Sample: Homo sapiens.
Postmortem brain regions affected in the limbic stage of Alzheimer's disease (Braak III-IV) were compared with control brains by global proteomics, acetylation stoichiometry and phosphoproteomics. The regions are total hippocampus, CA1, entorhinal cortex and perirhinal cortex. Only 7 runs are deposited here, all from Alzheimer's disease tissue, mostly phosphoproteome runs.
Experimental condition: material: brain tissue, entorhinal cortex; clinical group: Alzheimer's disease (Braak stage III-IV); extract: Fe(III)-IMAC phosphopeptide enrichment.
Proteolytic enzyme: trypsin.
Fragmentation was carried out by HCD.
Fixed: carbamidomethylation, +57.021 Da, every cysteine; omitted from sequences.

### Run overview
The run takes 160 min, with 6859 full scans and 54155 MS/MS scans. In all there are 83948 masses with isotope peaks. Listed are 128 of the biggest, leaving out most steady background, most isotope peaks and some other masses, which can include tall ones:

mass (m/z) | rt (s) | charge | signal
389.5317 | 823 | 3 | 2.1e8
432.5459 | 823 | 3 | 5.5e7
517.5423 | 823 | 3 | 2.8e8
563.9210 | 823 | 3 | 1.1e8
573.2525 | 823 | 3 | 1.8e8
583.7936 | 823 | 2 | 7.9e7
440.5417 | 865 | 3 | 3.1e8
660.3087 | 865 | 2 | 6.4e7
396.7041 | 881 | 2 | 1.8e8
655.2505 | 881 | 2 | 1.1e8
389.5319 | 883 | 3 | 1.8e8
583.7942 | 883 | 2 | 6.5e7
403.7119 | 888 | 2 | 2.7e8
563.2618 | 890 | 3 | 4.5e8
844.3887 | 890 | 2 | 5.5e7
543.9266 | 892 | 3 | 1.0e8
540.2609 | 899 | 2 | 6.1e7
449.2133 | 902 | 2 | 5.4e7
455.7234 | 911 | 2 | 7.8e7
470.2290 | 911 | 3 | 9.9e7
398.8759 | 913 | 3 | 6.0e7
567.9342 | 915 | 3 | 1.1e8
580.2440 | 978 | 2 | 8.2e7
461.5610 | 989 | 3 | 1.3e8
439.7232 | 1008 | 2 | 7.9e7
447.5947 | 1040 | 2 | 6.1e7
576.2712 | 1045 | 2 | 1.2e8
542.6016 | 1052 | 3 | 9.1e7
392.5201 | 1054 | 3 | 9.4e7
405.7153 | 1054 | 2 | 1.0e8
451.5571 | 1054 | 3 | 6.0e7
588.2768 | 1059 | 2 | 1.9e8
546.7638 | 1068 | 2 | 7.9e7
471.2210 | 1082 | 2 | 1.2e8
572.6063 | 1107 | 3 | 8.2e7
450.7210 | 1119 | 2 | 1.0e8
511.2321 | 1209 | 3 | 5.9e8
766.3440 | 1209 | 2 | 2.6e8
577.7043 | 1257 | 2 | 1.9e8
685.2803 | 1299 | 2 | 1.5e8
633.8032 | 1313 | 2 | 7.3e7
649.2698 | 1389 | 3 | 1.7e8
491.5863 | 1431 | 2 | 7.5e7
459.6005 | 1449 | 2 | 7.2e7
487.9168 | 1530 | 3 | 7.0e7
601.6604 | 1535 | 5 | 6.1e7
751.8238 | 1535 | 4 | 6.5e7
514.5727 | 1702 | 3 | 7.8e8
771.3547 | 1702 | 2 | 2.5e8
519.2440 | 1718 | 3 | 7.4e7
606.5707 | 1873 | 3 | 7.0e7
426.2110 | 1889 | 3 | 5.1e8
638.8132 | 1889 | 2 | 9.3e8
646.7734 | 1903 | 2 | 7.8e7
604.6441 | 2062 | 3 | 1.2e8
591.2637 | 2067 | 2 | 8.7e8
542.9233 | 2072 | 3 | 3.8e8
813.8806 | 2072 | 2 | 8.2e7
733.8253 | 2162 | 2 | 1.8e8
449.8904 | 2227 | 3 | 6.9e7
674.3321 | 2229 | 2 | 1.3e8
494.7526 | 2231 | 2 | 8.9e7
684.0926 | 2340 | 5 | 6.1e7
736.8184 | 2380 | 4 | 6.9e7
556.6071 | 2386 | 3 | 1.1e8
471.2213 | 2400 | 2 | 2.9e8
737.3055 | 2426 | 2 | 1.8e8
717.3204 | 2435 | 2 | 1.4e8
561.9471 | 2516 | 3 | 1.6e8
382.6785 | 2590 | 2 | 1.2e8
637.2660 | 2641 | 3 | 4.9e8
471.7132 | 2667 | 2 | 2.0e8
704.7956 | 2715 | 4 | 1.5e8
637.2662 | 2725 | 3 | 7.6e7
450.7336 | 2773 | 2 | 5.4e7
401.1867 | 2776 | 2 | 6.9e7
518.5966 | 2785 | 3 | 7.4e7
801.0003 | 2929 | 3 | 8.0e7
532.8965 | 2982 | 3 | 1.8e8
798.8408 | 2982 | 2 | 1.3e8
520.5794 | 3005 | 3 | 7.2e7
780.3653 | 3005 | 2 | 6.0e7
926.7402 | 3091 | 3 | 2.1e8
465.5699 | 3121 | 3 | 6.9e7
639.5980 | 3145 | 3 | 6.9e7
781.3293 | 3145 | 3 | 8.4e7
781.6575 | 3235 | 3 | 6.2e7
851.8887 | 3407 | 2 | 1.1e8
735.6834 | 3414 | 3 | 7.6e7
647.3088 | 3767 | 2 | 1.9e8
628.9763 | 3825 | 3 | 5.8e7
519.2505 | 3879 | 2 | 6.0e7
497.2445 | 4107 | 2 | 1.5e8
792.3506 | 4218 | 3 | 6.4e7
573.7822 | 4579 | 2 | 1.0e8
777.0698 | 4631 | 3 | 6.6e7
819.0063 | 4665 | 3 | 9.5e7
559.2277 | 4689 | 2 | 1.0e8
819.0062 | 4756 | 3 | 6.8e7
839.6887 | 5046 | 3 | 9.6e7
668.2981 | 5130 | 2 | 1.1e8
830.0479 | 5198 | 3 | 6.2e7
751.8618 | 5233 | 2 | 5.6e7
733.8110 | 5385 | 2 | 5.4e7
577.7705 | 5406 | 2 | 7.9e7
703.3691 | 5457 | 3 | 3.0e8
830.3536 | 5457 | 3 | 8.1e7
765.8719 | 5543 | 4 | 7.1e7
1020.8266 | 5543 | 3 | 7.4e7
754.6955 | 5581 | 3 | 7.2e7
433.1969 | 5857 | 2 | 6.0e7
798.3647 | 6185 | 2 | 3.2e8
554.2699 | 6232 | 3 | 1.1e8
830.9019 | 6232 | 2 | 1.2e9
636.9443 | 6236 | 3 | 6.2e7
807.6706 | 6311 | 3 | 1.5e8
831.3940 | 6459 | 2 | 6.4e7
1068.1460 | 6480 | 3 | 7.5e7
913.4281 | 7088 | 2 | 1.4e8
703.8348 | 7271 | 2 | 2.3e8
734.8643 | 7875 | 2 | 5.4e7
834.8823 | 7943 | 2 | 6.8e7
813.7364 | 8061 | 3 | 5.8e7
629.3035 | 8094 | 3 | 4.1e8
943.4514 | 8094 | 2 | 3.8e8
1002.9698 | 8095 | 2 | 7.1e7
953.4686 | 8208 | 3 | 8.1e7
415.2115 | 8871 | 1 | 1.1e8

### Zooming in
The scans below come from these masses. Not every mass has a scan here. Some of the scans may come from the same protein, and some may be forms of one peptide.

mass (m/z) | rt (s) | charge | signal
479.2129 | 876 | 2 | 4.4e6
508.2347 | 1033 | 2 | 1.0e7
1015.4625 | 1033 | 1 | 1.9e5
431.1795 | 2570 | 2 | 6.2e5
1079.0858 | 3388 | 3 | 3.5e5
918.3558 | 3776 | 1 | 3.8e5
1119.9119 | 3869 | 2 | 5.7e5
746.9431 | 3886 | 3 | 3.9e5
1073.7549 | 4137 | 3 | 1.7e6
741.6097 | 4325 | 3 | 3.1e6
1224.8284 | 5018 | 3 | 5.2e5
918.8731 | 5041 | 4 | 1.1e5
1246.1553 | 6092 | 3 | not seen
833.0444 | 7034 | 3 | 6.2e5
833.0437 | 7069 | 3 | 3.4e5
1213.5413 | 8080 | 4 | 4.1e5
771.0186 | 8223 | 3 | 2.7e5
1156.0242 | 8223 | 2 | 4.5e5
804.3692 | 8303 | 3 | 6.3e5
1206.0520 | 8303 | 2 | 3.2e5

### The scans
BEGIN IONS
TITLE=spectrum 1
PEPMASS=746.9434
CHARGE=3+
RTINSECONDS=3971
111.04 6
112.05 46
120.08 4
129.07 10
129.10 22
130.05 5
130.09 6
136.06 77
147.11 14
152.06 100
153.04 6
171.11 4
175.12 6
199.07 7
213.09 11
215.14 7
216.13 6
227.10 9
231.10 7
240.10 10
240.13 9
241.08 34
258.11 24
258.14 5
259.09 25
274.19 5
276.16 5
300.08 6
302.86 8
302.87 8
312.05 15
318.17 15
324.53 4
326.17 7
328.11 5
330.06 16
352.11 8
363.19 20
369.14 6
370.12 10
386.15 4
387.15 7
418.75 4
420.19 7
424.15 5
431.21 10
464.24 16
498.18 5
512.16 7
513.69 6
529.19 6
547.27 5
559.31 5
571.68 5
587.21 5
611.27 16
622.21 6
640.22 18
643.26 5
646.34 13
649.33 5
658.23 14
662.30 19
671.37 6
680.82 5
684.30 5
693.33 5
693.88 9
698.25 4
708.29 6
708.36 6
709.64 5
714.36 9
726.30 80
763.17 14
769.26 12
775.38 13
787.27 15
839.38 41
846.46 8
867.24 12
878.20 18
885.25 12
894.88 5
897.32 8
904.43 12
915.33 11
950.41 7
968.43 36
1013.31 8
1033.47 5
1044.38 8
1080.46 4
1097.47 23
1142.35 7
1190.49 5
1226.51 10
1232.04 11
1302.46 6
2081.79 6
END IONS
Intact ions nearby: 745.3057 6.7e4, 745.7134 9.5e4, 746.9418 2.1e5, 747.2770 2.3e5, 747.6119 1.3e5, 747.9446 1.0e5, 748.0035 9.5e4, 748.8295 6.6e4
Matches:
* ES[Phospho]ESDQEQEEEIDM[Oxidation]TSEK (55%)
* ESES[Phospho]DQEQEEEIDM[Oxidation]TSEK (40%)
Too few site-determining ions to place the modification firmly.
Identified fragments for the first candidate: 129.10 y1-H2O, 130.09 y1-NH3, 147.11 y1, 199.07 b2-H3PO4, 258.14 y2-H2O, 276.16 y2, 328.11 b3-H3PO4, 363.19 y3, 369.14 EQE-H2O internal, 387.15 EQE internal, 420.19 y7^2+, 464.24 y4, 547.27 y5-CH4SO, 611.27 y5, 658.23 b6-H3PO4, 662.30 y6-CH4SO, 708.29 y6-H2O, 726.30 y6, 775.38 y7-CH4SO, 787.27 b7-H3PO4, 839.38 y7, 867.24 b7-H2O, 885.25 b7, 904.43 y8-CH4SO, 915.33 b8-H3PO4, 950.41 y8-H2O, 968.43 y8, 1013.31 b8, 1033.47 y9-CH4SO, 1044.38 b9-H3PO4, 1097.47 y9, 1142.35 b9, 1226.51 y10, 1302.46 b11-H3PO4

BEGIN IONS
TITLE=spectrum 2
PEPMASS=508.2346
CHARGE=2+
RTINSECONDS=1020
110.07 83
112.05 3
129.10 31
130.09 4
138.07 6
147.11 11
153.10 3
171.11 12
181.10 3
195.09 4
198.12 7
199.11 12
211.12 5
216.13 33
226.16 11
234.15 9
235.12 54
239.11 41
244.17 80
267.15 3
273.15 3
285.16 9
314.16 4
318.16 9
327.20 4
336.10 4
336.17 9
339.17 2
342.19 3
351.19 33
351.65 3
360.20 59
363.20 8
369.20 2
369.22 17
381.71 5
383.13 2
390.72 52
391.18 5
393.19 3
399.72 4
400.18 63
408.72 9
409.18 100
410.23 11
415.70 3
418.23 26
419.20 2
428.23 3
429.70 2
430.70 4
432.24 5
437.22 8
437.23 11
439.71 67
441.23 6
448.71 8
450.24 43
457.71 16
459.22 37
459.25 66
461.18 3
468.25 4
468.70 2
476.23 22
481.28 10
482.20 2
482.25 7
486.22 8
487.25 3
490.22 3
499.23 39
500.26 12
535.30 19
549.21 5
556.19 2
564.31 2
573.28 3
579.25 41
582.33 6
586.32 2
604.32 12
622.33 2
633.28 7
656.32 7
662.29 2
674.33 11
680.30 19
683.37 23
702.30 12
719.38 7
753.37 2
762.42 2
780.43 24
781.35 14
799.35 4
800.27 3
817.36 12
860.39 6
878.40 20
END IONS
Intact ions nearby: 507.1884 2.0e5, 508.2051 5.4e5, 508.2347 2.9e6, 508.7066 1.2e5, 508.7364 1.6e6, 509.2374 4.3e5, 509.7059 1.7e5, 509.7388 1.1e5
Matches:
* HPPVS[Phospho]PSSK (98%)
Identified fragments: 110.07 immonium H, 129.10 y1-H2O, 130.09 y1-NH3, 147.11 y1, 216.13 y2-H2O, 234.15 y2, 235.12 b2, 314.16 b3-H2O, 342.19 y7-H3PO4^2+, 390.72 y8-H3PO4^2+, 391.18 y7^2+, 418.23 y4, 430.70 y8-H2O^2+, 439.71 y8^2+, 459.25 prec-H3PO4^2+, 461.18 PPVS[Phospho] internal, 487.25 y5-H3PO4, 499.23 prec-H2O^2+, 500.26 b5-H3PO4, 586.32 y6-H3PO4, 683.37 y7-H3PO4, 780.43 y8-H3PO4, 781.35 y7, 860.39 y8-H2O, 878.40 y8
Probable second peptide in the scan: TPHTPGT[Phospho]PK, charge 2, m/z 508.23; its peaks: 199.11 b2, 244.17 y2, 336.17 b3, 437.22 b4, 482.20 y4, 579.25 y5, 680.30 y6, 817.36 y7

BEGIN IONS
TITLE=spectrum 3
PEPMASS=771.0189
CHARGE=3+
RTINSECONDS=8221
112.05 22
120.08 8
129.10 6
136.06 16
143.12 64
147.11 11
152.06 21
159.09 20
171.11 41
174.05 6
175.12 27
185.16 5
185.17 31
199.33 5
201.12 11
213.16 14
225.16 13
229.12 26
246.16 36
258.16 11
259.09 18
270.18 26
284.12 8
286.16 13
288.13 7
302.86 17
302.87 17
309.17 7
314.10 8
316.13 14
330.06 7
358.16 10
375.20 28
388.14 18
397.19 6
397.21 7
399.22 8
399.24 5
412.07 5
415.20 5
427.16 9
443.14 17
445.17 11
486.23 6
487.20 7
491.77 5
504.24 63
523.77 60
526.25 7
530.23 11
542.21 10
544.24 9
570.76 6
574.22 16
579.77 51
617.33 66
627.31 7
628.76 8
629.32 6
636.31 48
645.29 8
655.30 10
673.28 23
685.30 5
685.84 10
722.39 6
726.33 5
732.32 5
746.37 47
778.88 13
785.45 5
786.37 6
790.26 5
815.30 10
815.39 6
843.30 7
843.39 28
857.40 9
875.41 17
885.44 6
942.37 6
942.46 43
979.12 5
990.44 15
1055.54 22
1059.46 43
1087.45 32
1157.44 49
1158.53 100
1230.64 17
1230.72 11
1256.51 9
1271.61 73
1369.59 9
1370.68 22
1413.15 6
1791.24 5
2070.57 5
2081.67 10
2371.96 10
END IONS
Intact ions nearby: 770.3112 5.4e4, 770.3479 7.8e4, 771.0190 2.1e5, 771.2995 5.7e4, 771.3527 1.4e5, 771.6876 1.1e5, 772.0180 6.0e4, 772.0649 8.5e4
Matches:
* GLVEEEWVIVS[Phospho]DEEIEEAR (99%)
Identified fragments: 143.12 a2, 159.09 immonium W, 171.11 b2, 175.12 y1, 185.17 LV-CO internal, 201.12 VE-CO internal, 213.16 LV internal, 229.12 VE internal, 246.16 y2, 258.16 WV-CO internal, 259.09 EE internal, 270.18 b3, 286.16 WV internal, 288.13 EW-CO internal, 309.17 y5^2+, 316.13 EW internal, 358.16 VEE internal, 375.20 y3, 388.14 EEE internal, 397.19 EWV-H2O internal, 399.22 b4, 399.24 WVI internal, 412.07 S[Phospho]DE internal, 415.20 EWV internal, 427.16 EEW-H2O internal, 445.17 EEW internal, 486.23 y4-H2O, 487.20 y8-NH3^2+, 504.24 y4, 530.23 y9-H3PO4^2+, 544.24 EEWV internal, 574.22 EEEW internal, 579.77 y10-H3PO4^2+, 617.33 y5, 628.76 y10^2+, 636.31 y11-H3PO4^2+, 685.30 y11^2+, 685.84 y12-H3PO4^2+, 746.37 y6, 778.88 y13-H3PO4^2+, 815.39 a7, 843.39 b7, 857.40 y7-H2O, 875.41 y7, 942.46 b8, 990.44 y8, 1055.54 b9, 1059.46 y9-H3PO4, 1157.44 y9, 1158.53 y10-H3PO4, 1256.51 y10, 1271.61 y11-H3PO4, 1369.59 y11, 1370.68 y12-H3PO4

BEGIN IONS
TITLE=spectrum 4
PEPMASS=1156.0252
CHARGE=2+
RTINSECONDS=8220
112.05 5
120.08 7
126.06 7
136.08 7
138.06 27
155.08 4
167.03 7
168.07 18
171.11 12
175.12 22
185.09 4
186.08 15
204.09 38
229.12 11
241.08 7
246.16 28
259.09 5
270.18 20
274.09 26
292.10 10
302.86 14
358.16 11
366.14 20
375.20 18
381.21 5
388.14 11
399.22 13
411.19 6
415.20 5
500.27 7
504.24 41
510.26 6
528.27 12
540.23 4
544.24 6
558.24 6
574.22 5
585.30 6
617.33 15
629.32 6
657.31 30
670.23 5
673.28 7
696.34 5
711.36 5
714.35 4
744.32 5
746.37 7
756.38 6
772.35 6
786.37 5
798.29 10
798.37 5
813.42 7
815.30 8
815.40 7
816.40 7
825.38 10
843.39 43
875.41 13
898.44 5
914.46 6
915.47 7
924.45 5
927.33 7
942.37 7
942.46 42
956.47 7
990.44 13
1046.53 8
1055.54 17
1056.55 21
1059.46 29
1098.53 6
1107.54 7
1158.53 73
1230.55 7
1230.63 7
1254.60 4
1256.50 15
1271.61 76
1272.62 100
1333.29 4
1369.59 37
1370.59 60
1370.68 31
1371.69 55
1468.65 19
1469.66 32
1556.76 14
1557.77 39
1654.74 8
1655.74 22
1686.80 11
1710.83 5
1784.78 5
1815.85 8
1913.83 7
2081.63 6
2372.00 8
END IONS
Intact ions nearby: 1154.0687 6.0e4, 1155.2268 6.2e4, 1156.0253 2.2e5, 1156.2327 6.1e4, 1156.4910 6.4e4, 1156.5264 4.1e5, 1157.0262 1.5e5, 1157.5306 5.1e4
Same neutral mass as scan 3, in a different charge state and at about the same time. The peaks in common include scan 3's y3, y4, y5, y6, y7, y8, y10 and y11.
Matches:
* GLVEEEWVIVS[Phospho]DEEIEEAR (99%)
Identified fragments: 171.11 b2, 175.12 y1, 229.12 VE internal, 241.08 EE-H2O internal, 246.16 y2, 259.09 EE internal, 270.18 b3, 358.16 VEE internal, 375.20 y3, 381.21 b4-H2O, 388.14 EEE internal, 399.22 b4, 415.20 EWV internal, 500.27 a5, 504.24 y4, 510.26 b5-H2O, 528.27 b5, 544.24 EEWV internal, 574.22 EEEW internal, 617.33 y5, 629.32 a6, 657.31 b6, 746.37 y6, 815.40 a7, 816.40 a7 M+1, 825.38 b7-H2O, 843.39 b7, 875.41 y7, 914.46 a8, 924.45 b8-H2O, 942.46 b8, 990.44 y8, 1055.54 b9, 1056.55 b9 M+1, 1059.46 y9-H3PO4, 1158.53 y10-H3PO4, 1256.50 y10, 1271.61 y11-H3PO4, 1272.62 y11-H3PO4 M+1, 1369.59 y11, 1370.59 y11 M+1, 1370.68 y12-H3PO4, 1468.65 y12, 1469.66 y12 M+1, 1556.76 y13-H3PO4, 1654.74 y13

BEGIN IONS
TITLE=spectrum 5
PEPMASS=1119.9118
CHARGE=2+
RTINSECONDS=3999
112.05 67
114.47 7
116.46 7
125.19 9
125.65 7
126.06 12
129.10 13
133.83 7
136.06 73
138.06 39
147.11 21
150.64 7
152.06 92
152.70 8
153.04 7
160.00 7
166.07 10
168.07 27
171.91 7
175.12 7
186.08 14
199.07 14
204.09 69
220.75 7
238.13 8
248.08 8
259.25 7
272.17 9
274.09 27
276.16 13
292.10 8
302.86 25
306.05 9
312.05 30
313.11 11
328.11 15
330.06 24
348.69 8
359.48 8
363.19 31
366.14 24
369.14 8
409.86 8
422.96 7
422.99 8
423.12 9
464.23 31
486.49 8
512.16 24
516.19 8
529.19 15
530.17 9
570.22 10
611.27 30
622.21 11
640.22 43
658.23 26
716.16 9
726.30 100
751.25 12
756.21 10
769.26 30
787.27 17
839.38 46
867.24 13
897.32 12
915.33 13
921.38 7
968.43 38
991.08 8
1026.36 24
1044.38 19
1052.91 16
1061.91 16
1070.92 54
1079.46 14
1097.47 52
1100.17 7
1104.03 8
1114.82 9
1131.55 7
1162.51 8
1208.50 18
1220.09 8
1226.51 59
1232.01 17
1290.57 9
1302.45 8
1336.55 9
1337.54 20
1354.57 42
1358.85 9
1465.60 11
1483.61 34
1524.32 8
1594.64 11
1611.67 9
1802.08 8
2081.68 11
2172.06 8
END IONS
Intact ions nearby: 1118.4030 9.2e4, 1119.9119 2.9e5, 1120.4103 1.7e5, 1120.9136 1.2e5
Matches:
* ES[Phospho]ESDQEQEEEIDM[Oxidation]TSEK (65%)
* ESES[Phospho]DQEQEEEIDM[Oxidation]TSEK (35%)
Too few site-determining ions to place the modification firmly.
Identified fragments for the first candidate: 129.10 y1-H2O, 147.11 y1, 199.07 b2-H3PO4, 276.16 y2, 328.11 b3-H3PO4, 363.19 y3, 464.23 y4, 516.19 EQEE internal, 530.17 b5-H3PO4, 611.27 y5, 658.23 b6-H3PO4, 726.30 y6, 756.21 b6, 787.27 b7-H3PO4, 839.38 y7, 867.24 b7-H2O, 915.33 b8-H3PO4, 968.43 y8, 1044.38 b9-H3PO4, 1070.92 prec-H3PO4^2+, 1079.46 y9-H2O, 1097.47 y9, 1162.51 y10-CH4SO, 1208.50 y10-H2O, 1226.51 y10, 1290.57 y11-CH4SO, 1302.45 b11-H3PO4, 1336.55 y11-H2O, 1337.54 y11-NH3, 1354.57 y11, 1465.60 y12-H2O, 1483.61 y12, 1594.64 y13-NH3, 1611.67 y13

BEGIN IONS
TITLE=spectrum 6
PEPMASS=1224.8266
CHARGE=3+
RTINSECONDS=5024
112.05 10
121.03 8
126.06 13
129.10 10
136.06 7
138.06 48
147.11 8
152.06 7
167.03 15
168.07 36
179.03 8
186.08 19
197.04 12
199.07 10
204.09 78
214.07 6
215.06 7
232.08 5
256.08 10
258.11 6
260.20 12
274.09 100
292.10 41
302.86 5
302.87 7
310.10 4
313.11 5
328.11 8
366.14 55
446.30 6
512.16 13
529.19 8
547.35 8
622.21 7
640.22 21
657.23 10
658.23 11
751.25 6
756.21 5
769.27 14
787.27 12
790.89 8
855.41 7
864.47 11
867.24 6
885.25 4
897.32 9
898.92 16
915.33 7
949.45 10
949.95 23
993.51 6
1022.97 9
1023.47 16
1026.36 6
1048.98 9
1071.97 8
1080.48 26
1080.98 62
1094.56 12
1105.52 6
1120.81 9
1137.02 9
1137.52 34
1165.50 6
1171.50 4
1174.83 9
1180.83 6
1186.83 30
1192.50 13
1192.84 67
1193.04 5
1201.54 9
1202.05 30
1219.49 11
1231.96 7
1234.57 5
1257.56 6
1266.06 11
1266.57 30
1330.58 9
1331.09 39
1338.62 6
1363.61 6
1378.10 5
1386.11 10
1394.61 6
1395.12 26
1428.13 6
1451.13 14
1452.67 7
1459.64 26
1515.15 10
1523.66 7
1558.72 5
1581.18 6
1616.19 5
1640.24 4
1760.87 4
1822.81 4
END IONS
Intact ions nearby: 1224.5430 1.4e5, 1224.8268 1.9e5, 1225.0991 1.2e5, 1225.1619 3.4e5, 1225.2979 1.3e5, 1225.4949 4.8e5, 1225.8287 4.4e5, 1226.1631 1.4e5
Matches:
* ESES[Phospho]DQEQEEEIDM[Oxidation]TSEKNDETESTETSVLK (60%)
* ES[Phospho]ESDQEQEEEIDM[Oxidation]TSEKNDETESTETSVLK (40%)
Too few site-determining ions to place the modification firmly.
Identified fragments for the first candidate: 129.10 y1-H2O, 147.11 y1, 199.07 b2-H2O, 260.20 y2, 328.11 b3-H2O, 446.30 y4, 547.35 y5, 658.23 b6-H3PO4, 756.21 b6, 787.27 b7-H3PO4, 790.89 y14^2+, 855.41 y15^2+, 864.47 y8, 867.24 b7-H2O, 885.25 b7, 898.92 y16^2+, 915.33 b8-H3PO4, 949.45 y17^2+, 949.95 y17^2+ M+1, 993.51 y9, 1022.97 y18^2+, 1023.47 y18^2+ M+1, 1071.97 y19-NH3^2+, 1080.48 y19^2+, 1080.98 y19^2+ M+1, 1094.56 y10, 1137.02 y20^2+, 1193.04 y21-NH3^2+, 1201.54 y21^2+, 1257.56 y22-NH3^2+, 1266.06 y22^2+, 1266.57 y22^2+ M+1, 1330.58 y23^2+, 1338.62 y12, 1386.11 y24-NH3^2+, 1394.61 y24^2+, 1452.67 y13

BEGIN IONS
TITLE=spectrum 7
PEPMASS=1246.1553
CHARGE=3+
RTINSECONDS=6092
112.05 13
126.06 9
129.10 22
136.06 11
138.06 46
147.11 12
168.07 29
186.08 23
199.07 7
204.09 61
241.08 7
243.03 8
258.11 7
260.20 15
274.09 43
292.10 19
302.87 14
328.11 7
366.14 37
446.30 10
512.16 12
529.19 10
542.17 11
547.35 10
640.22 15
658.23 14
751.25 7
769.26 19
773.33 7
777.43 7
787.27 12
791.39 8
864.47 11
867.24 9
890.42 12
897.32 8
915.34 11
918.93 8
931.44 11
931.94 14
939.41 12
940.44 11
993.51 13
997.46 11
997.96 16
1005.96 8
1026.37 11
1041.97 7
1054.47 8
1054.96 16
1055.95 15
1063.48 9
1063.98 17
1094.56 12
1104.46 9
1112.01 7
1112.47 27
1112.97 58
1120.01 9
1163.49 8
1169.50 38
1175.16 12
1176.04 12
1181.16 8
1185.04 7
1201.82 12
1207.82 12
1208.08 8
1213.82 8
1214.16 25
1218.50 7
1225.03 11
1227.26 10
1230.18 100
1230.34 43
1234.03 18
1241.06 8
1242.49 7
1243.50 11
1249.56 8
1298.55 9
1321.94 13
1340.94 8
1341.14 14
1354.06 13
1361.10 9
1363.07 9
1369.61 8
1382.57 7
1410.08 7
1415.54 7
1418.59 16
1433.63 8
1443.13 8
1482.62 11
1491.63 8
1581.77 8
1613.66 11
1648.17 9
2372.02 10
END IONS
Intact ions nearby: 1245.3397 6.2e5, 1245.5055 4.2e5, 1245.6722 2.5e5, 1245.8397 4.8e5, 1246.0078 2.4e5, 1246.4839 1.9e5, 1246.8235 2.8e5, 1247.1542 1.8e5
Matches:
* ESES[Phospho]DQEQEEEIDMTS[Phospho]EKNDETESTETSVLK (30%)
* ESES[Phospho]DQEQEEEIDMT[Phospho]SEKNDETESTETSVLK (25%)
* ES[Phospho]ESDQEQEEEIDMTS[Phospho]EKNDETESTETSVLK (20%)
* ES[Phospho]ESDQEQEEEIDMT[Phospho]SEKNDETESTETSVLK (20%)
Too few site-determining ions to place the modification firmly.
Identified fragments for the first candidate: 129.10 y1-H2O, 147.11 y1, 199.07 b2-H2O, 260.20 y2, 328.11 b3-H2O, 446.30 y4, 547.35 y5, 658.23 b6-H3PO4, 777.43 y7, 787.27 b7-H3PO4, 864.47 y8, 867.24 b7-H2O, 915.34 b8-H3PO4, 940.44 y17-H3PO4^2+, 993.51 y9, 1005.96 y18-H3PO4^2+, 1063.48 y19-H3PO4^2+, 1063.98 y19-H3PO4^2+ M+1, 1094.56 y10, 1112.47 y19^2+, 1112.97 y19^2+ M+1, 1120.01 y20-H3PO4^2+, 1225.03 y21-NH3^2+, 1321.94 b21^2+, 1354.06 y23-NH3^2+, 1415.54 b12-H3PO4, 1482.62 y25-NH3^2+

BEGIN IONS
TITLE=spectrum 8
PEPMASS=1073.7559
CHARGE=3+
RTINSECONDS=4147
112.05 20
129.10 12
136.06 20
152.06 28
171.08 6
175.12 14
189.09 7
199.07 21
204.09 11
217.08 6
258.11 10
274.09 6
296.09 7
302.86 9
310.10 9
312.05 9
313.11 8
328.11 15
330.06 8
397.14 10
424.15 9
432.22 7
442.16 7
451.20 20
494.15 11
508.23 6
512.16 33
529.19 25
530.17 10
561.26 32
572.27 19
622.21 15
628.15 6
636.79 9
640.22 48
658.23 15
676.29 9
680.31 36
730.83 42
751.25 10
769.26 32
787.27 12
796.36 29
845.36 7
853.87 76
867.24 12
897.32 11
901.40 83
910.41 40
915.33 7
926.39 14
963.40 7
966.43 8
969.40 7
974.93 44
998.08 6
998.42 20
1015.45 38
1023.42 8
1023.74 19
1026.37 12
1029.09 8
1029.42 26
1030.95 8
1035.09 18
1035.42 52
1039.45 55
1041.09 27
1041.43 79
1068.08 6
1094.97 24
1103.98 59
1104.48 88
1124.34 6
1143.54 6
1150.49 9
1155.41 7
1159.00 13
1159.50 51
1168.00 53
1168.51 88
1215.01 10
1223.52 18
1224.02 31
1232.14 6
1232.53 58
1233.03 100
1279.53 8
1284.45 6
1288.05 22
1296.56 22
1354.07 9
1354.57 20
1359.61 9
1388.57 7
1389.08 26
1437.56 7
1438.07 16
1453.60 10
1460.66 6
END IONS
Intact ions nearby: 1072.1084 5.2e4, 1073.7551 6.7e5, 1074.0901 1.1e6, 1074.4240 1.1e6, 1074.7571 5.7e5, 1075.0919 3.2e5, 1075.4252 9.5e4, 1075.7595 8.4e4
Matches:
* ESES[Phospho]DQEQEEEIDMTSEKNPQDEQER (90%)
* ES[Phospho]ESDQEQEEEIDMTSEKNPQDEQER (10%)
Too few site-determining ions to place the modification firmly.
Identified fragments for the first candidate: 175.12 y1, 189.09 a2, 199.07 b2-H2O, 217.08 b2, 258.11 QE internal, 328.11 b3-H2O, 432.22 y3, 451.20 y7^2+, 508.23 y8^2+, 530.17 b5-H3PO4, 561.26 y4, 572.27 y9^2+, 628.15 b5, 636.79 y10^2+, 658.23 b6-H3PO4, 676.29 y5, 680.31 y11^2+, 730.83 y12^2+, 787.27 b7-H3PO4, 796.36 y13^2+, 845.36 y14-NH3^2+, 853.87 y14^2+, 867.24 b7-H2O, 901.40 y7, 910.41 y15^2+, 915.33 b8-H3PO4, 974.93 y16^2+, 998.42 y8-NH3, 1015.45 y8, 1030.95 y17-NH3^2+, 1039.45 y17^2+, 1041.09 prec-H3PO4^3+, 1041.43 prec-H3PO4^3+ M+1, 1068.08 prec-NH3^3+, 1094.97 y18-H2O^2+, 1103.98 y18^2+, 1104.48 y18^2+ M+1, 1124.34 b9-H2O, 1143.54 y9, 1159.00 y19-H2O^2+, 1159.50 y19-NH3^2+, 1168.00 y19^2+, 1168.51 y19^2+ M+1, 1223.52 y20-H2O^2+, 1224.02 y20-NH3^2+, 1232.53 y20^2+, 1233.03 y20^2+ M+1, 1288.05 y21-NH3^2+, 1296.56 y21^2+, 1354.07 y22^2+, 1354.57 y22^2+ M+1, 1359.61 y11, 1388.57 y23-H3PO4^2+, 1437.56 y23^2+, 1438.07 y23^2+ M+1, 1460.66 y12

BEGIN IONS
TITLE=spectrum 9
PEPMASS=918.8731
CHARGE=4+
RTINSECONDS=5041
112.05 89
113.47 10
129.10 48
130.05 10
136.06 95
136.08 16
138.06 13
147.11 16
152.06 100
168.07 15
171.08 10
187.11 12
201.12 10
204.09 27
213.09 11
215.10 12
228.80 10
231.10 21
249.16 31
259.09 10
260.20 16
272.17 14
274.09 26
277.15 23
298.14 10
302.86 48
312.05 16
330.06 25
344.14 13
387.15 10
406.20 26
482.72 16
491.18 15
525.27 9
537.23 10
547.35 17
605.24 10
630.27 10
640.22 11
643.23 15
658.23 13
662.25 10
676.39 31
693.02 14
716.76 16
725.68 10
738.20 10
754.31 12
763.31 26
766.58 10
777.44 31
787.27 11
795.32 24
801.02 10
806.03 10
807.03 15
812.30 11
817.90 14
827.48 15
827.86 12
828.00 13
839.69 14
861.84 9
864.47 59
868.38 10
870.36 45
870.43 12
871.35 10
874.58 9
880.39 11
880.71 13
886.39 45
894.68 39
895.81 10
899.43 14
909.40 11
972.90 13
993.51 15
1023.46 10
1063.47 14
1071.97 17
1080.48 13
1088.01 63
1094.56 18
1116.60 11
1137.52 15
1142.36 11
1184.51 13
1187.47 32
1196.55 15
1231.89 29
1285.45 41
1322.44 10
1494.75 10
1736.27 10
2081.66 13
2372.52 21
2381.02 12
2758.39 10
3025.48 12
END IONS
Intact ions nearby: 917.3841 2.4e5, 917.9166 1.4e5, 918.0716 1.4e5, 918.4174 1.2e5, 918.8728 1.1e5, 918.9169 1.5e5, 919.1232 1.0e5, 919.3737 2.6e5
Matches:
* ESES[Phospho]DQEQEEEIDM[Oxidation]TSEKNDETESTETSVLK (45%)
* ES[Phospho]ESDQEQEEEIDM[Oxidation]TSEKNDETESTETSVLK (40%)
Too few site-determining ions to place the modification firmly.
Identified fragments for the first candidate: 129.10 y1-H2O, 147.11 y1, 260.20 y2, 547.35 y5, 658.23 b6-H3PO4, 676.39 y6, 738.20 b6-H2O, 777.44 y7, 787.27 b7-H3PO4, 864.47 y8, 993.51 y9, 1071.97 y19-NH3^2+, 1080.48 y19^2+, 1094.56 y10, 1142.36 b9

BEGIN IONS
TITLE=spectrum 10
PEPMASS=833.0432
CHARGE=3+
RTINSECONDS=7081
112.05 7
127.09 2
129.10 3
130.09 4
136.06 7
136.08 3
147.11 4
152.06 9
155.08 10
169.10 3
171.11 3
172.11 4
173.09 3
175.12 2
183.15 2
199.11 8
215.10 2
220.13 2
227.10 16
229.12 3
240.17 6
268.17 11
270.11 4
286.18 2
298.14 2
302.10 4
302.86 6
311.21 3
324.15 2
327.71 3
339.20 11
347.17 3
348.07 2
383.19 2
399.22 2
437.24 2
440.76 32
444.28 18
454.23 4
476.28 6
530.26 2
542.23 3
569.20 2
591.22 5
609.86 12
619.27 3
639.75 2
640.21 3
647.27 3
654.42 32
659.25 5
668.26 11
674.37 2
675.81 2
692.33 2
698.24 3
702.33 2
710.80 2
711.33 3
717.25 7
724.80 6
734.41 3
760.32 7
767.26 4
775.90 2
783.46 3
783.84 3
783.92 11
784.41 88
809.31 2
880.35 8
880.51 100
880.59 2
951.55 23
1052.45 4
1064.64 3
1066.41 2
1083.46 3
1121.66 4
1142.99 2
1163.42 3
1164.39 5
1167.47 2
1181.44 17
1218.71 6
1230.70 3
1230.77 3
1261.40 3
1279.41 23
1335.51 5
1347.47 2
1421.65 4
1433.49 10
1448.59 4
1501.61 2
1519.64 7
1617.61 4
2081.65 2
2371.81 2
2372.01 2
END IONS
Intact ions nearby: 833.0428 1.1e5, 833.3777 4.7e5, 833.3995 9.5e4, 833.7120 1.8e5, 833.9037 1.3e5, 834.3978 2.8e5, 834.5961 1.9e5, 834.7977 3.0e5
Matches:
* KGS[Phospho]SEES[Phospho]LGEDPGLAPEPLPTVK (60%)
* KGSS[Phospho]EES[Phospho]LGEDPGLAPEPLPTVK (35%)
Too few site-determining ions to place the modification firmly.
Identified fragments for the first candidate: 127.09 PG-CO internal, 129.10 y1-H2O, 130.09 y1-NH3, 147.11 y1, 155.08 PG internal, 169.10 b2-NH3, 171.11 LG internal, 199.11 PT internal, 227.10 PE internal, 268.17 PGL internal, 270.11 DPG internal, 298.14 APE internal, 302.10 GED internal, 324.15 PEP internal, 327.71 y6^2+, 339.20 PGLA internal, 383.19 DPGL internal, 437.24 PEPL internal, 440.76 y8^2+, 444.28 y4, 476.28 y9^2+, 569.20 b5, 591.22 b11-H3PO4^2+, 609.86 y12^2+, 639.75 b12-H3PO4^2+, 640.21 b11^2+, 654.42 y6, 668.26 b13-H3PO4^2+, 698.24 b6, 717.25 b13^2+, 724.80 b14-H3PO4^2+, 760.32 b15-H3PO4^2+, 767.26 b7-H3PO4, 783.46 y7, 809.31 b15^2+, 880.35 b8-H3PO4, 880.51 y8, 951.55 y9, 1064.64 y10, 1066.41 b10-H3PO4, 1121.66 y11, 1164.39 b10, 1181.44 b11-H3PO4, 1218.71 y12, 1261.40 b11-H2O, 1279.41 b11, 1335.51 b13-H3PO4, 1433.49 b13, 1448.59 b14-H3PO4, 1519.64 b15-H3PO4, 1617.61 b15

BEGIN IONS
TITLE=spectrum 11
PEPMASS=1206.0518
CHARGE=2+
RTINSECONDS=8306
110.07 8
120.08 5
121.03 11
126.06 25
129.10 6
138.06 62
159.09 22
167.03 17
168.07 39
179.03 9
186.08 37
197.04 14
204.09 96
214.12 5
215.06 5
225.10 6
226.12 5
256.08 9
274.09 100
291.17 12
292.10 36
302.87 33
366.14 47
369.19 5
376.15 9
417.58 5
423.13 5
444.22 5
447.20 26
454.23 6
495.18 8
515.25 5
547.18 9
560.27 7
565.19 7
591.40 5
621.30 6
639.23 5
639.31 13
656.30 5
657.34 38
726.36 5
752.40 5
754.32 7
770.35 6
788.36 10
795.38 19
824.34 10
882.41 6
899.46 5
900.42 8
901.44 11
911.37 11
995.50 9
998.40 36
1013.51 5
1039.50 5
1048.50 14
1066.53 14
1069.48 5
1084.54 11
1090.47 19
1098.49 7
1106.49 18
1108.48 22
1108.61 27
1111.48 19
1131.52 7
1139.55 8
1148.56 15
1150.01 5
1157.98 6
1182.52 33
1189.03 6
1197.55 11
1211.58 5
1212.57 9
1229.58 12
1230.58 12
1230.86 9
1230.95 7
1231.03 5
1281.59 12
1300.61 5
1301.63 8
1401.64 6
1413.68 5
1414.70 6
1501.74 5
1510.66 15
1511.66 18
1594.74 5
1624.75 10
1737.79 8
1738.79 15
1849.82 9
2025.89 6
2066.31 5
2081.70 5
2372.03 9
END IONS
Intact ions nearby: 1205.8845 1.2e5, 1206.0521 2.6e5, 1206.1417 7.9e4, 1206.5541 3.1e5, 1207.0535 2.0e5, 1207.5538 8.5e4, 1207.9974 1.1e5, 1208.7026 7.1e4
Matches:
* LSWGTENLDNVALSSS[Phospho]PIHSGF (98%)
Identified fragments: 110.07 immonium H, 120.08 immonium F, 159.09 immonium W, 369.19 b3-H2O, 444.22 b4, 447.20 y4, 656.30 b6-H2O, 657.34 y6, 726.36 y7-H3PO4, 770.35 b7-H2O, 788.36 b7, 824.34 y7, 900.42 y9-H3PO4, 901.44 b8, 911.37 y8, 998.40 y9, 1013.51 y10-H3PO4, 1084.54 y11-H3PO4, 1111.48 y10, 1182.52 y11, 1197.55 prec-NH3^2+, 1211.58 b11-H2O, 1212.57 b11-NH3, 1229.58 b11, 1230.58 b11 M+1, 1281.59 y12, 1300.61 b12, 1510.66 y14, 1511.66 y14 M+1, 1737.79 y16, 1738.79 y16 M+1, 1849.82 y17-NH3

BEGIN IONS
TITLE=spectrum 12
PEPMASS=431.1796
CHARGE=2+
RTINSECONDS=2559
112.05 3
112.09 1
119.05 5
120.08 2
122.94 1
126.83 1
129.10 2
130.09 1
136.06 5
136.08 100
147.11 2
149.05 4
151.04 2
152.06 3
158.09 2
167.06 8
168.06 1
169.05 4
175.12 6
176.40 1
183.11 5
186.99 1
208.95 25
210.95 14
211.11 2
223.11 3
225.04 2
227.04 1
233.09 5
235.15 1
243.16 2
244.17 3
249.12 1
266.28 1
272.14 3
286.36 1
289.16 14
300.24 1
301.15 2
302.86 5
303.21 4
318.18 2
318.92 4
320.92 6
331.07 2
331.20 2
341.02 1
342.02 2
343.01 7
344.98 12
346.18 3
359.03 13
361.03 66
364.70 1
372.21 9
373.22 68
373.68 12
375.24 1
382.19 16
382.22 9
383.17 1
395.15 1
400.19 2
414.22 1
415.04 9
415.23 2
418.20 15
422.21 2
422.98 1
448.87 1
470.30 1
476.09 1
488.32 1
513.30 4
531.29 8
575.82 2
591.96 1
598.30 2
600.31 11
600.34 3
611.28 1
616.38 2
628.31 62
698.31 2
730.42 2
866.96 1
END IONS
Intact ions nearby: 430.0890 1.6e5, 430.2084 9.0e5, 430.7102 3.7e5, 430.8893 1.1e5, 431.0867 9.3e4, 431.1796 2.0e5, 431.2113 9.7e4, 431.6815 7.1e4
Matches:
* YS[Phospho]LEGGR (90%)
Identified fragments: 112.09 immonium R-NH3, 136.08 immonium Y, 158.09 y1-NH3, 175.12 y1, 233.09 b2-H3PO4, 272.14 y3-NH3, 289.16 y3, 331.07 b2, 346.18 b3-H3PO4, 382.19 prec-H3PO4^2+, 400.19 y4-H2O, 418.20 y4, 531.29 y5, 600.31 y6-H3PO4

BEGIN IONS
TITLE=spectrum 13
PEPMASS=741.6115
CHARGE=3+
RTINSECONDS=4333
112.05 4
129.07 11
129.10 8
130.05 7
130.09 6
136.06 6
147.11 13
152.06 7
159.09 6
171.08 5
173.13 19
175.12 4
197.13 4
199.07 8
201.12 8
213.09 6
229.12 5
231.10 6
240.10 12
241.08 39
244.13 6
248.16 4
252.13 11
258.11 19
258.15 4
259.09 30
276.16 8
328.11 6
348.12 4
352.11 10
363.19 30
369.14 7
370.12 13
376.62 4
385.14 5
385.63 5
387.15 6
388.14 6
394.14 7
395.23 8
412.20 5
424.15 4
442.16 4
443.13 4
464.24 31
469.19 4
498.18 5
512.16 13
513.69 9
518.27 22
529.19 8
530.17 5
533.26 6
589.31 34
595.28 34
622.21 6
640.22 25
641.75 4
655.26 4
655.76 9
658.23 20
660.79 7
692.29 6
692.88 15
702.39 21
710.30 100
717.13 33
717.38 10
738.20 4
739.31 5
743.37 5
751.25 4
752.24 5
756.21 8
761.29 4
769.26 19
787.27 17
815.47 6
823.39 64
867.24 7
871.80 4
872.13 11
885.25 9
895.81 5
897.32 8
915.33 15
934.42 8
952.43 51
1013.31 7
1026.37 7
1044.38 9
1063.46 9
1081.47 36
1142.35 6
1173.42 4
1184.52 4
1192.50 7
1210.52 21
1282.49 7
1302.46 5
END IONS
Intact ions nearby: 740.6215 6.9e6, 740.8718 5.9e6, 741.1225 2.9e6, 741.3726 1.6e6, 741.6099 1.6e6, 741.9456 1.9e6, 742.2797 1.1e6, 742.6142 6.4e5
Relative to scan 8, the neutral mass is about 996.43 Da lighter. Moved by the same mass, divided by the ion's charge: scan 8's y11 to 363.19 (y3 here), y12 to 464.24 (y4 here), y15^2+ to 412.20 (y7^2+ here).
Matches:
* ES[Phospho]ESDQEQEEEIDMTSEK (55%)
* ESES[Phospho]DQEQEEEIDMTSEK (45%)
Too few site-determining ions to place the modification firmly.
Identified fragments for the first candidate: 129.10 y1-H2O, 130.09 y1-NH3, 147.11 y1, 199.07 b2-H3PO4, 201.12 ID-CO internal, 229.12 ID internal, 231.10 EE-CO internal, 240.10 QE-H2O internal, 241.08 EE-H2O internal, 258.11 QE internal, 258.15 y2-H2O, 259.09 EE internal, 276.16 y2, 328.11 b3-H3PO4, 348.12 DMT internal, 363.19 y3, 369.14 EQE-H2O internal, 370.12 EEE-H2O internal, 387.15 EQE internal, 388.14 EEE internal, 412.20 y7^2+, 464.24 y4, 530.17 b5-H3PO4, 595.28 y5, 658.23 b6-H3PO4, 660.79 y11-H2O^2+, 692.29 y6-H2O, 710.30 y6, 738.20 b6-H2O, 756.21 b6, 787.27 b7-H3PO4, 823.39 y7, 867.24 b7-H2O, 885.25 b7, 915.33 b8-H3PO4, 934.42 y8-H2O, 952.43 y8, 1013.31 b8, 1044.38 b9-H3PO4, 1063.46 y9-H2O, 1081.47 y9, 1142.35 b9, 1173.42 b10-H3PO4, 1192.50 y10-H2O, 1210.52 y10, 1302.46 b11-H3PO4

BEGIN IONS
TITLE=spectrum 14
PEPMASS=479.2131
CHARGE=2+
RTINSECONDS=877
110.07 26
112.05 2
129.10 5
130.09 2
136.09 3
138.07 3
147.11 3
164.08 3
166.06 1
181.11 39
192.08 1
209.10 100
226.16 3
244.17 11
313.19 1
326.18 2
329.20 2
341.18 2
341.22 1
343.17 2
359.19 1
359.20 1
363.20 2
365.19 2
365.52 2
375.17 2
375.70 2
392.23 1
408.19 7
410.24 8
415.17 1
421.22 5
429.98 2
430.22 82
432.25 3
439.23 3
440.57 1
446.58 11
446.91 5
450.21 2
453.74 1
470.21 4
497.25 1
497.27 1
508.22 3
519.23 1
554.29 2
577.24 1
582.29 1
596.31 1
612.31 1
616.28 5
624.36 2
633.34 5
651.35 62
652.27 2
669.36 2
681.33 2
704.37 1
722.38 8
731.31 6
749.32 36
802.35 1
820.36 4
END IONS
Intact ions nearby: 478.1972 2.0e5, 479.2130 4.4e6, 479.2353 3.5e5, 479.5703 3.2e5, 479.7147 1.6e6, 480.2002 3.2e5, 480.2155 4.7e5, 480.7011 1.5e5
Matches:
* HAPGSPS[Phospho]PK (99%)
Identified fragments: 110.07 immonium H, 129.10 y1-H2O, 130.09 y1-NH3, 147.11 y1, 181.11 a2, 209.10 b2, 226.16 y2-H2O, 244.17 y2, 313.19 y3-H3PO4, 326.18 y7-H3PO4^2+, 375.17 y7^2+, 410.24 y4-H3PO4, 430.22 prec-H3PO4^2+, 450.21 b5, 470.21 prec-H2O^2+, 497.27 y5-H3PO4, 508.22 y4, 554.29 y6-H3PO4, 577.24 y5-H2O, 616.28 b7-H3PO4, 651.35 y7-H3PO4, 652.27 y6, 722.38 y8-H3PO4, 731.31 y7-H2O, 749.32 y7, 802.35 y8-H2O, 820.36 y8

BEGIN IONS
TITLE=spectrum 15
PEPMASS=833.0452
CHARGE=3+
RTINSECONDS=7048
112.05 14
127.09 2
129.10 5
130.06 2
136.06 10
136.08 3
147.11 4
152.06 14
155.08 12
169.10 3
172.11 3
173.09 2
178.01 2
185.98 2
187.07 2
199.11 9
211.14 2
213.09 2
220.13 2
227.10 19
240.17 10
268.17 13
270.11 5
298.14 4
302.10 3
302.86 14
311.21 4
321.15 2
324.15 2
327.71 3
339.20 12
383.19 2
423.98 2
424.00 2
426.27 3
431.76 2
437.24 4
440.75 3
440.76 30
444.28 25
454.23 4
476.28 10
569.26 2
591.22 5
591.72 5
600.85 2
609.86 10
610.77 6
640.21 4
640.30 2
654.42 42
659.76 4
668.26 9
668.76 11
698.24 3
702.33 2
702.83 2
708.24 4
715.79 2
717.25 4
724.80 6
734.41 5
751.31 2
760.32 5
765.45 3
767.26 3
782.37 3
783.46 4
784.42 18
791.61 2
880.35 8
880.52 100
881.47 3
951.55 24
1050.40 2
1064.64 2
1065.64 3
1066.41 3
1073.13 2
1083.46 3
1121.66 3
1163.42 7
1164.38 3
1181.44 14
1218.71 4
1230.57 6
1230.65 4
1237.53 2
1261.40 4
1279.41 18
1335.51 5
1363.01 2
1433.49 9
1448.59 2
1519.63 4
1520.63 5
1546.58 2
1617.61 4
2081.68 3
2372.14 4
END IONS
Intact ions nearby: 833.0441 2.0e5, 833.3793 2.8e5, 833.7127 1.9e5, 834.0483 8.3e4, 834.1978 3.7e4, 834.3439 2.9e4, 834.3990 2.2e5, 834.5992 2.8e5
Matches:
* KGS[Phospho]SEES[Phospho]LGEDPGLAPEPLPTVK (50%)
* KGSS[Phospho]EES[Phospho]LGEDPGLAPEPLPTVK (45%)
Too few site-determining ions to place the modification firmly.
Identified fragments for the first candidate: 127.09 PG-CO internal, 129.10 y1-H2O, 147.11 y1, 155.08 PG internal, 169.10 b2-NH3, 187.07 GE internal, 199.11 PT internal, 211.14 PL internal, 213.09 DP internal, 227.10 PE internal, 268.17 PGL internal, 270.11 DPG internal, 298.14 APE internal, 302.10 GED internal, 324.15 PEP internal, 327.71 y6^2+, 339.20 PGLA internal, 383.19 DPGL internal, 426.27 y4-H2O, 431.76 y8-H2O^2+, 437.24 PEPL internal, 440.76 y8^2+, 444.28 y4, 476.28 y9^2+, 591.22 b11-H3PO4^2+, 591.72 b11-H3PO4^2+ M+1, 600.85 y12-H2O^2+, 609.86 y12^2+, 640.21 b11^2+, 654.42 y6, 668.26 b13-H3PO4^2+, 668.76 b13-H3PO4^2+ M+1, 698.24 b6, 708.24 b13-H2O^2+, 717.25 b13^2+, 724.80 b14-H3PO4^2+, 760.32 b15-H3PO4^2+, 765.45 y7-H2O, 767.26 b7-H3PO4, 783.46 y7, 880.35 b8-H3PO4, 880.52 y8, 951.55 y9, 1064.64 y10, 1066.41 b10-H3PO4, 1121.66 y11, 1164.38 b10, 1181.44 b11-H3PO4, 1218.71 y12, 1261.40 b11-H2O, 1279.41 b11, 1335.51 b13-H3PO4, 1433.49 b13, 1448.59 b14-H3PO4, 1519.63 b15-H3PO4, 1520.63 b15-H3PO4 M+1, 1546.58 b14, 1617.61 b15

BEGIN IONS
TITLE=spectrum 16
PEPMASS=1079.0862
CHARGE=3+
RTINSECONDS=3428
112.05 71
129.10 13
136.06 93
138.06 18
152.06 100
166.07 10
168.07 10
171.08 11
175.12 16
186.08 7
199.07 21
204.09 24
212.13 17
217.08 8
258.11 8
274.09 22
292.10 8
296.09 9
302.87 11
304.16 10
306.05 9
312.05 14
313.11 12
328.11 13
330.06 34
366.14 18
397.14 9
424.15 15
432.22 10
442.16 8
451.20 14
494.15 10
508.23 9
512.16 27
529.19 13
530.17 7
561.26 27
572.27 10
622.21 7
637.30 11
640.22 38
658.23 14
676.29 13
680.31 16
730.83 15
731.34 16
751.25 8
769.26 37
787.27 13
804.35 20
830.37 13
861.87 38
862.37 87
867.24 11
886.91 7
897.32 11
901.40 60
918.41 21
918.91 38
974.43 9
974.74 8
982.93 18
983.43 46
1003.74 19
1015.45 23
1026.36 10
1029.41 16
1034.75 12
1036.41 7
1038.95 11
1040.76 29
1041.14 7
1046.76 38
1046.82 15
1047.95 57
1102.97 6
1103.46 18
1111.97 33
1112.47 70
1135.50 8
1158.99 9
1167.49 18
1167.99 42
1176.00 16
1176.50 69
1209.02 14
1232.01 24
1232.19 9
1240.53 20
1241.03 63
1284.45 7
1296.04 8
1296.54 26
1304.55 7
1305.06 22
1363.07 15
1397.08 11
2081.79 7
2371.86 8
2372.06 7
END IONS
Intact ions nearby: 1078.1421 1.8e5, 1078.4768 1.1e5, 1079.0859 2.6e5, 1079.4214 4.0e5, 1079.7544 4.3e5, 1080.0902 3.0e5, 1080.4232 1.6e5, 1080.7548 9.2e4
Compared with scan 8, this peptide measures about 15.99 Da heavier. The peaks in common include that scan's y5, y7, y7^2+, y8, y8^2+, y9^2+, y11^2+ and y12^2+. Moved by the same mass, divided by the ion's charge: scan 8's y14^2+ to 861.87, y15^2+ to 918.41, y16^2+ to 982.93, y18^2+ to 1111.97, y19^2+ to 1176.00.
Matches:
* ESES[Phospho]DQEQEEEIDM[Oxidation]TSEKNPQDEQER (85%)
* ES[Phospho]ESDQEQEEEIDM[Oxidation]TSEKNPQDEQER (15%)
Too few site-determining ions to place the modification firmly.
Identified fragments for the first candidate: 175.12 y1, 199.07 b2-H2O, 217.08 b2, 304.16 y2, 328.11 b3-H2O, 432.22 y3, 451.20 y7^2+, 508.23 y8^2+, 530.17 b5-H3PO4, 561.26 y4, 572.27 y9^2+, 658.23 b6-H3PO4, 676.29 y5, 680.31 y11^2+, 730.83 y12^2+, 731.34 y12^2+ M+1, 787.27 b7-H3PO4, 804.35 y6, 861.87 y14^2+, 867.24 b7-H2O, 901.40 y7, 918.41 y15^2+, 918.91 y15^2+ M+1, 974.43 y16-NH3^2+, 982.93 y16^2+, 1015.45 y8, 1038.95 y17-NH3^2+, 1102.97 y18-H2O^2+, 1103.46 y18-NH3^2+, 1111.97 y18^2+, 1112.47 y18^2+ M+1, 1167.49 y19-NH3^2+, 1167.99 y19-NH3^2+ M+1, 1176.00 y19^2+, 1232.01 y20-NH3^2+, 1240.53 y20^2+, 1296.04 y21-NH3^2+, 1304.55 y21^2+

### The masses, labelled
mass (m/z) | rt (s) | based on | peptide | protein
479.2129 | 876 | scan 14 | HAPGSPS[Phospho]PK | ANK2
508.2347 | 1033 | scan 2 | HPPVS[Phospho]PSSK | ANK2
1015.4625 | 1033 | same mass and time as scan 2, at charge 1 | HPPVS[Phospho]PSSK | ANK2
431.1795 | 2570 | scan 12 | YS[Phospho]LEGGR | ANK2
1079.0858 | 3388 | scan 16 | ESES[Phospho]DQEQEEEIDM[Oxidation]TSEKNPQDEQER (site uncertain) | a variant or close relative of ANK2
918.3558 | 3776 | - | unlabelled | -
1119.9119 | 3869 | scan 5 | ES[Phospho]ESDQEQEEEIDM[Oxidation]TSEK (site uncertain) | ANK2
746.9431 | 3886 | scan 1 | ES[Phospho]ESDQEQEEEIDM[Oxidation]TSEK (site uncertain) | ANK2
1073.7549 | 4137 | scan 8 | ESES[Phospho]DQEQEEEIDMTSEKNPQDEQER (site uncertain) | a variant or close relative of ANK2
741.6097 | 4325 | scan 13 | ES[Phospho]ESDQEQEEEIDMTSEK (site uncertain) | ANK2
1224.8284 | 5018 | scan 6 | ESES[Phospho]DQEQEEEIDM[Oxidation]TSEKNDETESTETSVLK (site uncertain) | ANK2
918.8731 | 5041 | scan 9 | ESES[Phospho]DQEQEEEIDM[Oxidation]TSEKNDETESTETSVLK (site uncertain) | ANK2
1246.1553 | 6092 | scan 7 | ESES[Phospho]DQEQEEEIDMTS[Phospho]EKNDETESTETSVLK (site uncertain) | ANK2
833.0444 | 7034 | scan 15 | KGS[Phospho]SEES[Phospho]LGEDPGLAPEPLPTVK (site uncertain) | ANK2
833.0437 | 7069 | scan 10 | KGS[Phospho]SEES[Phospho]LGEDPGLAPEPLPTVK (site uncertain) | ANK2
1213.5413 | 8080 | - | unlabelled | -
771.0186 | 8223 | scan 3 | GLVEEEWVIVS[Phospho]DEEIEEAR | ANK2
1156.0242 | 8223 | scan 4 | GLVEEEWVIVS[Phospho]DEEIEEAR | ANK2
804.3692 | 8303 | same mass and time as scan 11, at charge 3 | LSWGTENLDNVALSSS[Phospho]PIHSGF | ANK2
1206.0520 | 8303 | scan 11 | LSWGTENLDNVALSSS[Phospho]PIHSGF | ANK2

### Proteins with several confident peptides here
- Scans 1, 2, 3, 4, 5, 6, 7, 8, 9, 10, 11, 12, 13, 14, 15 and 16: 9 peptides of Ankyrin-2 (ANK2, Q01484) or of its close relatives.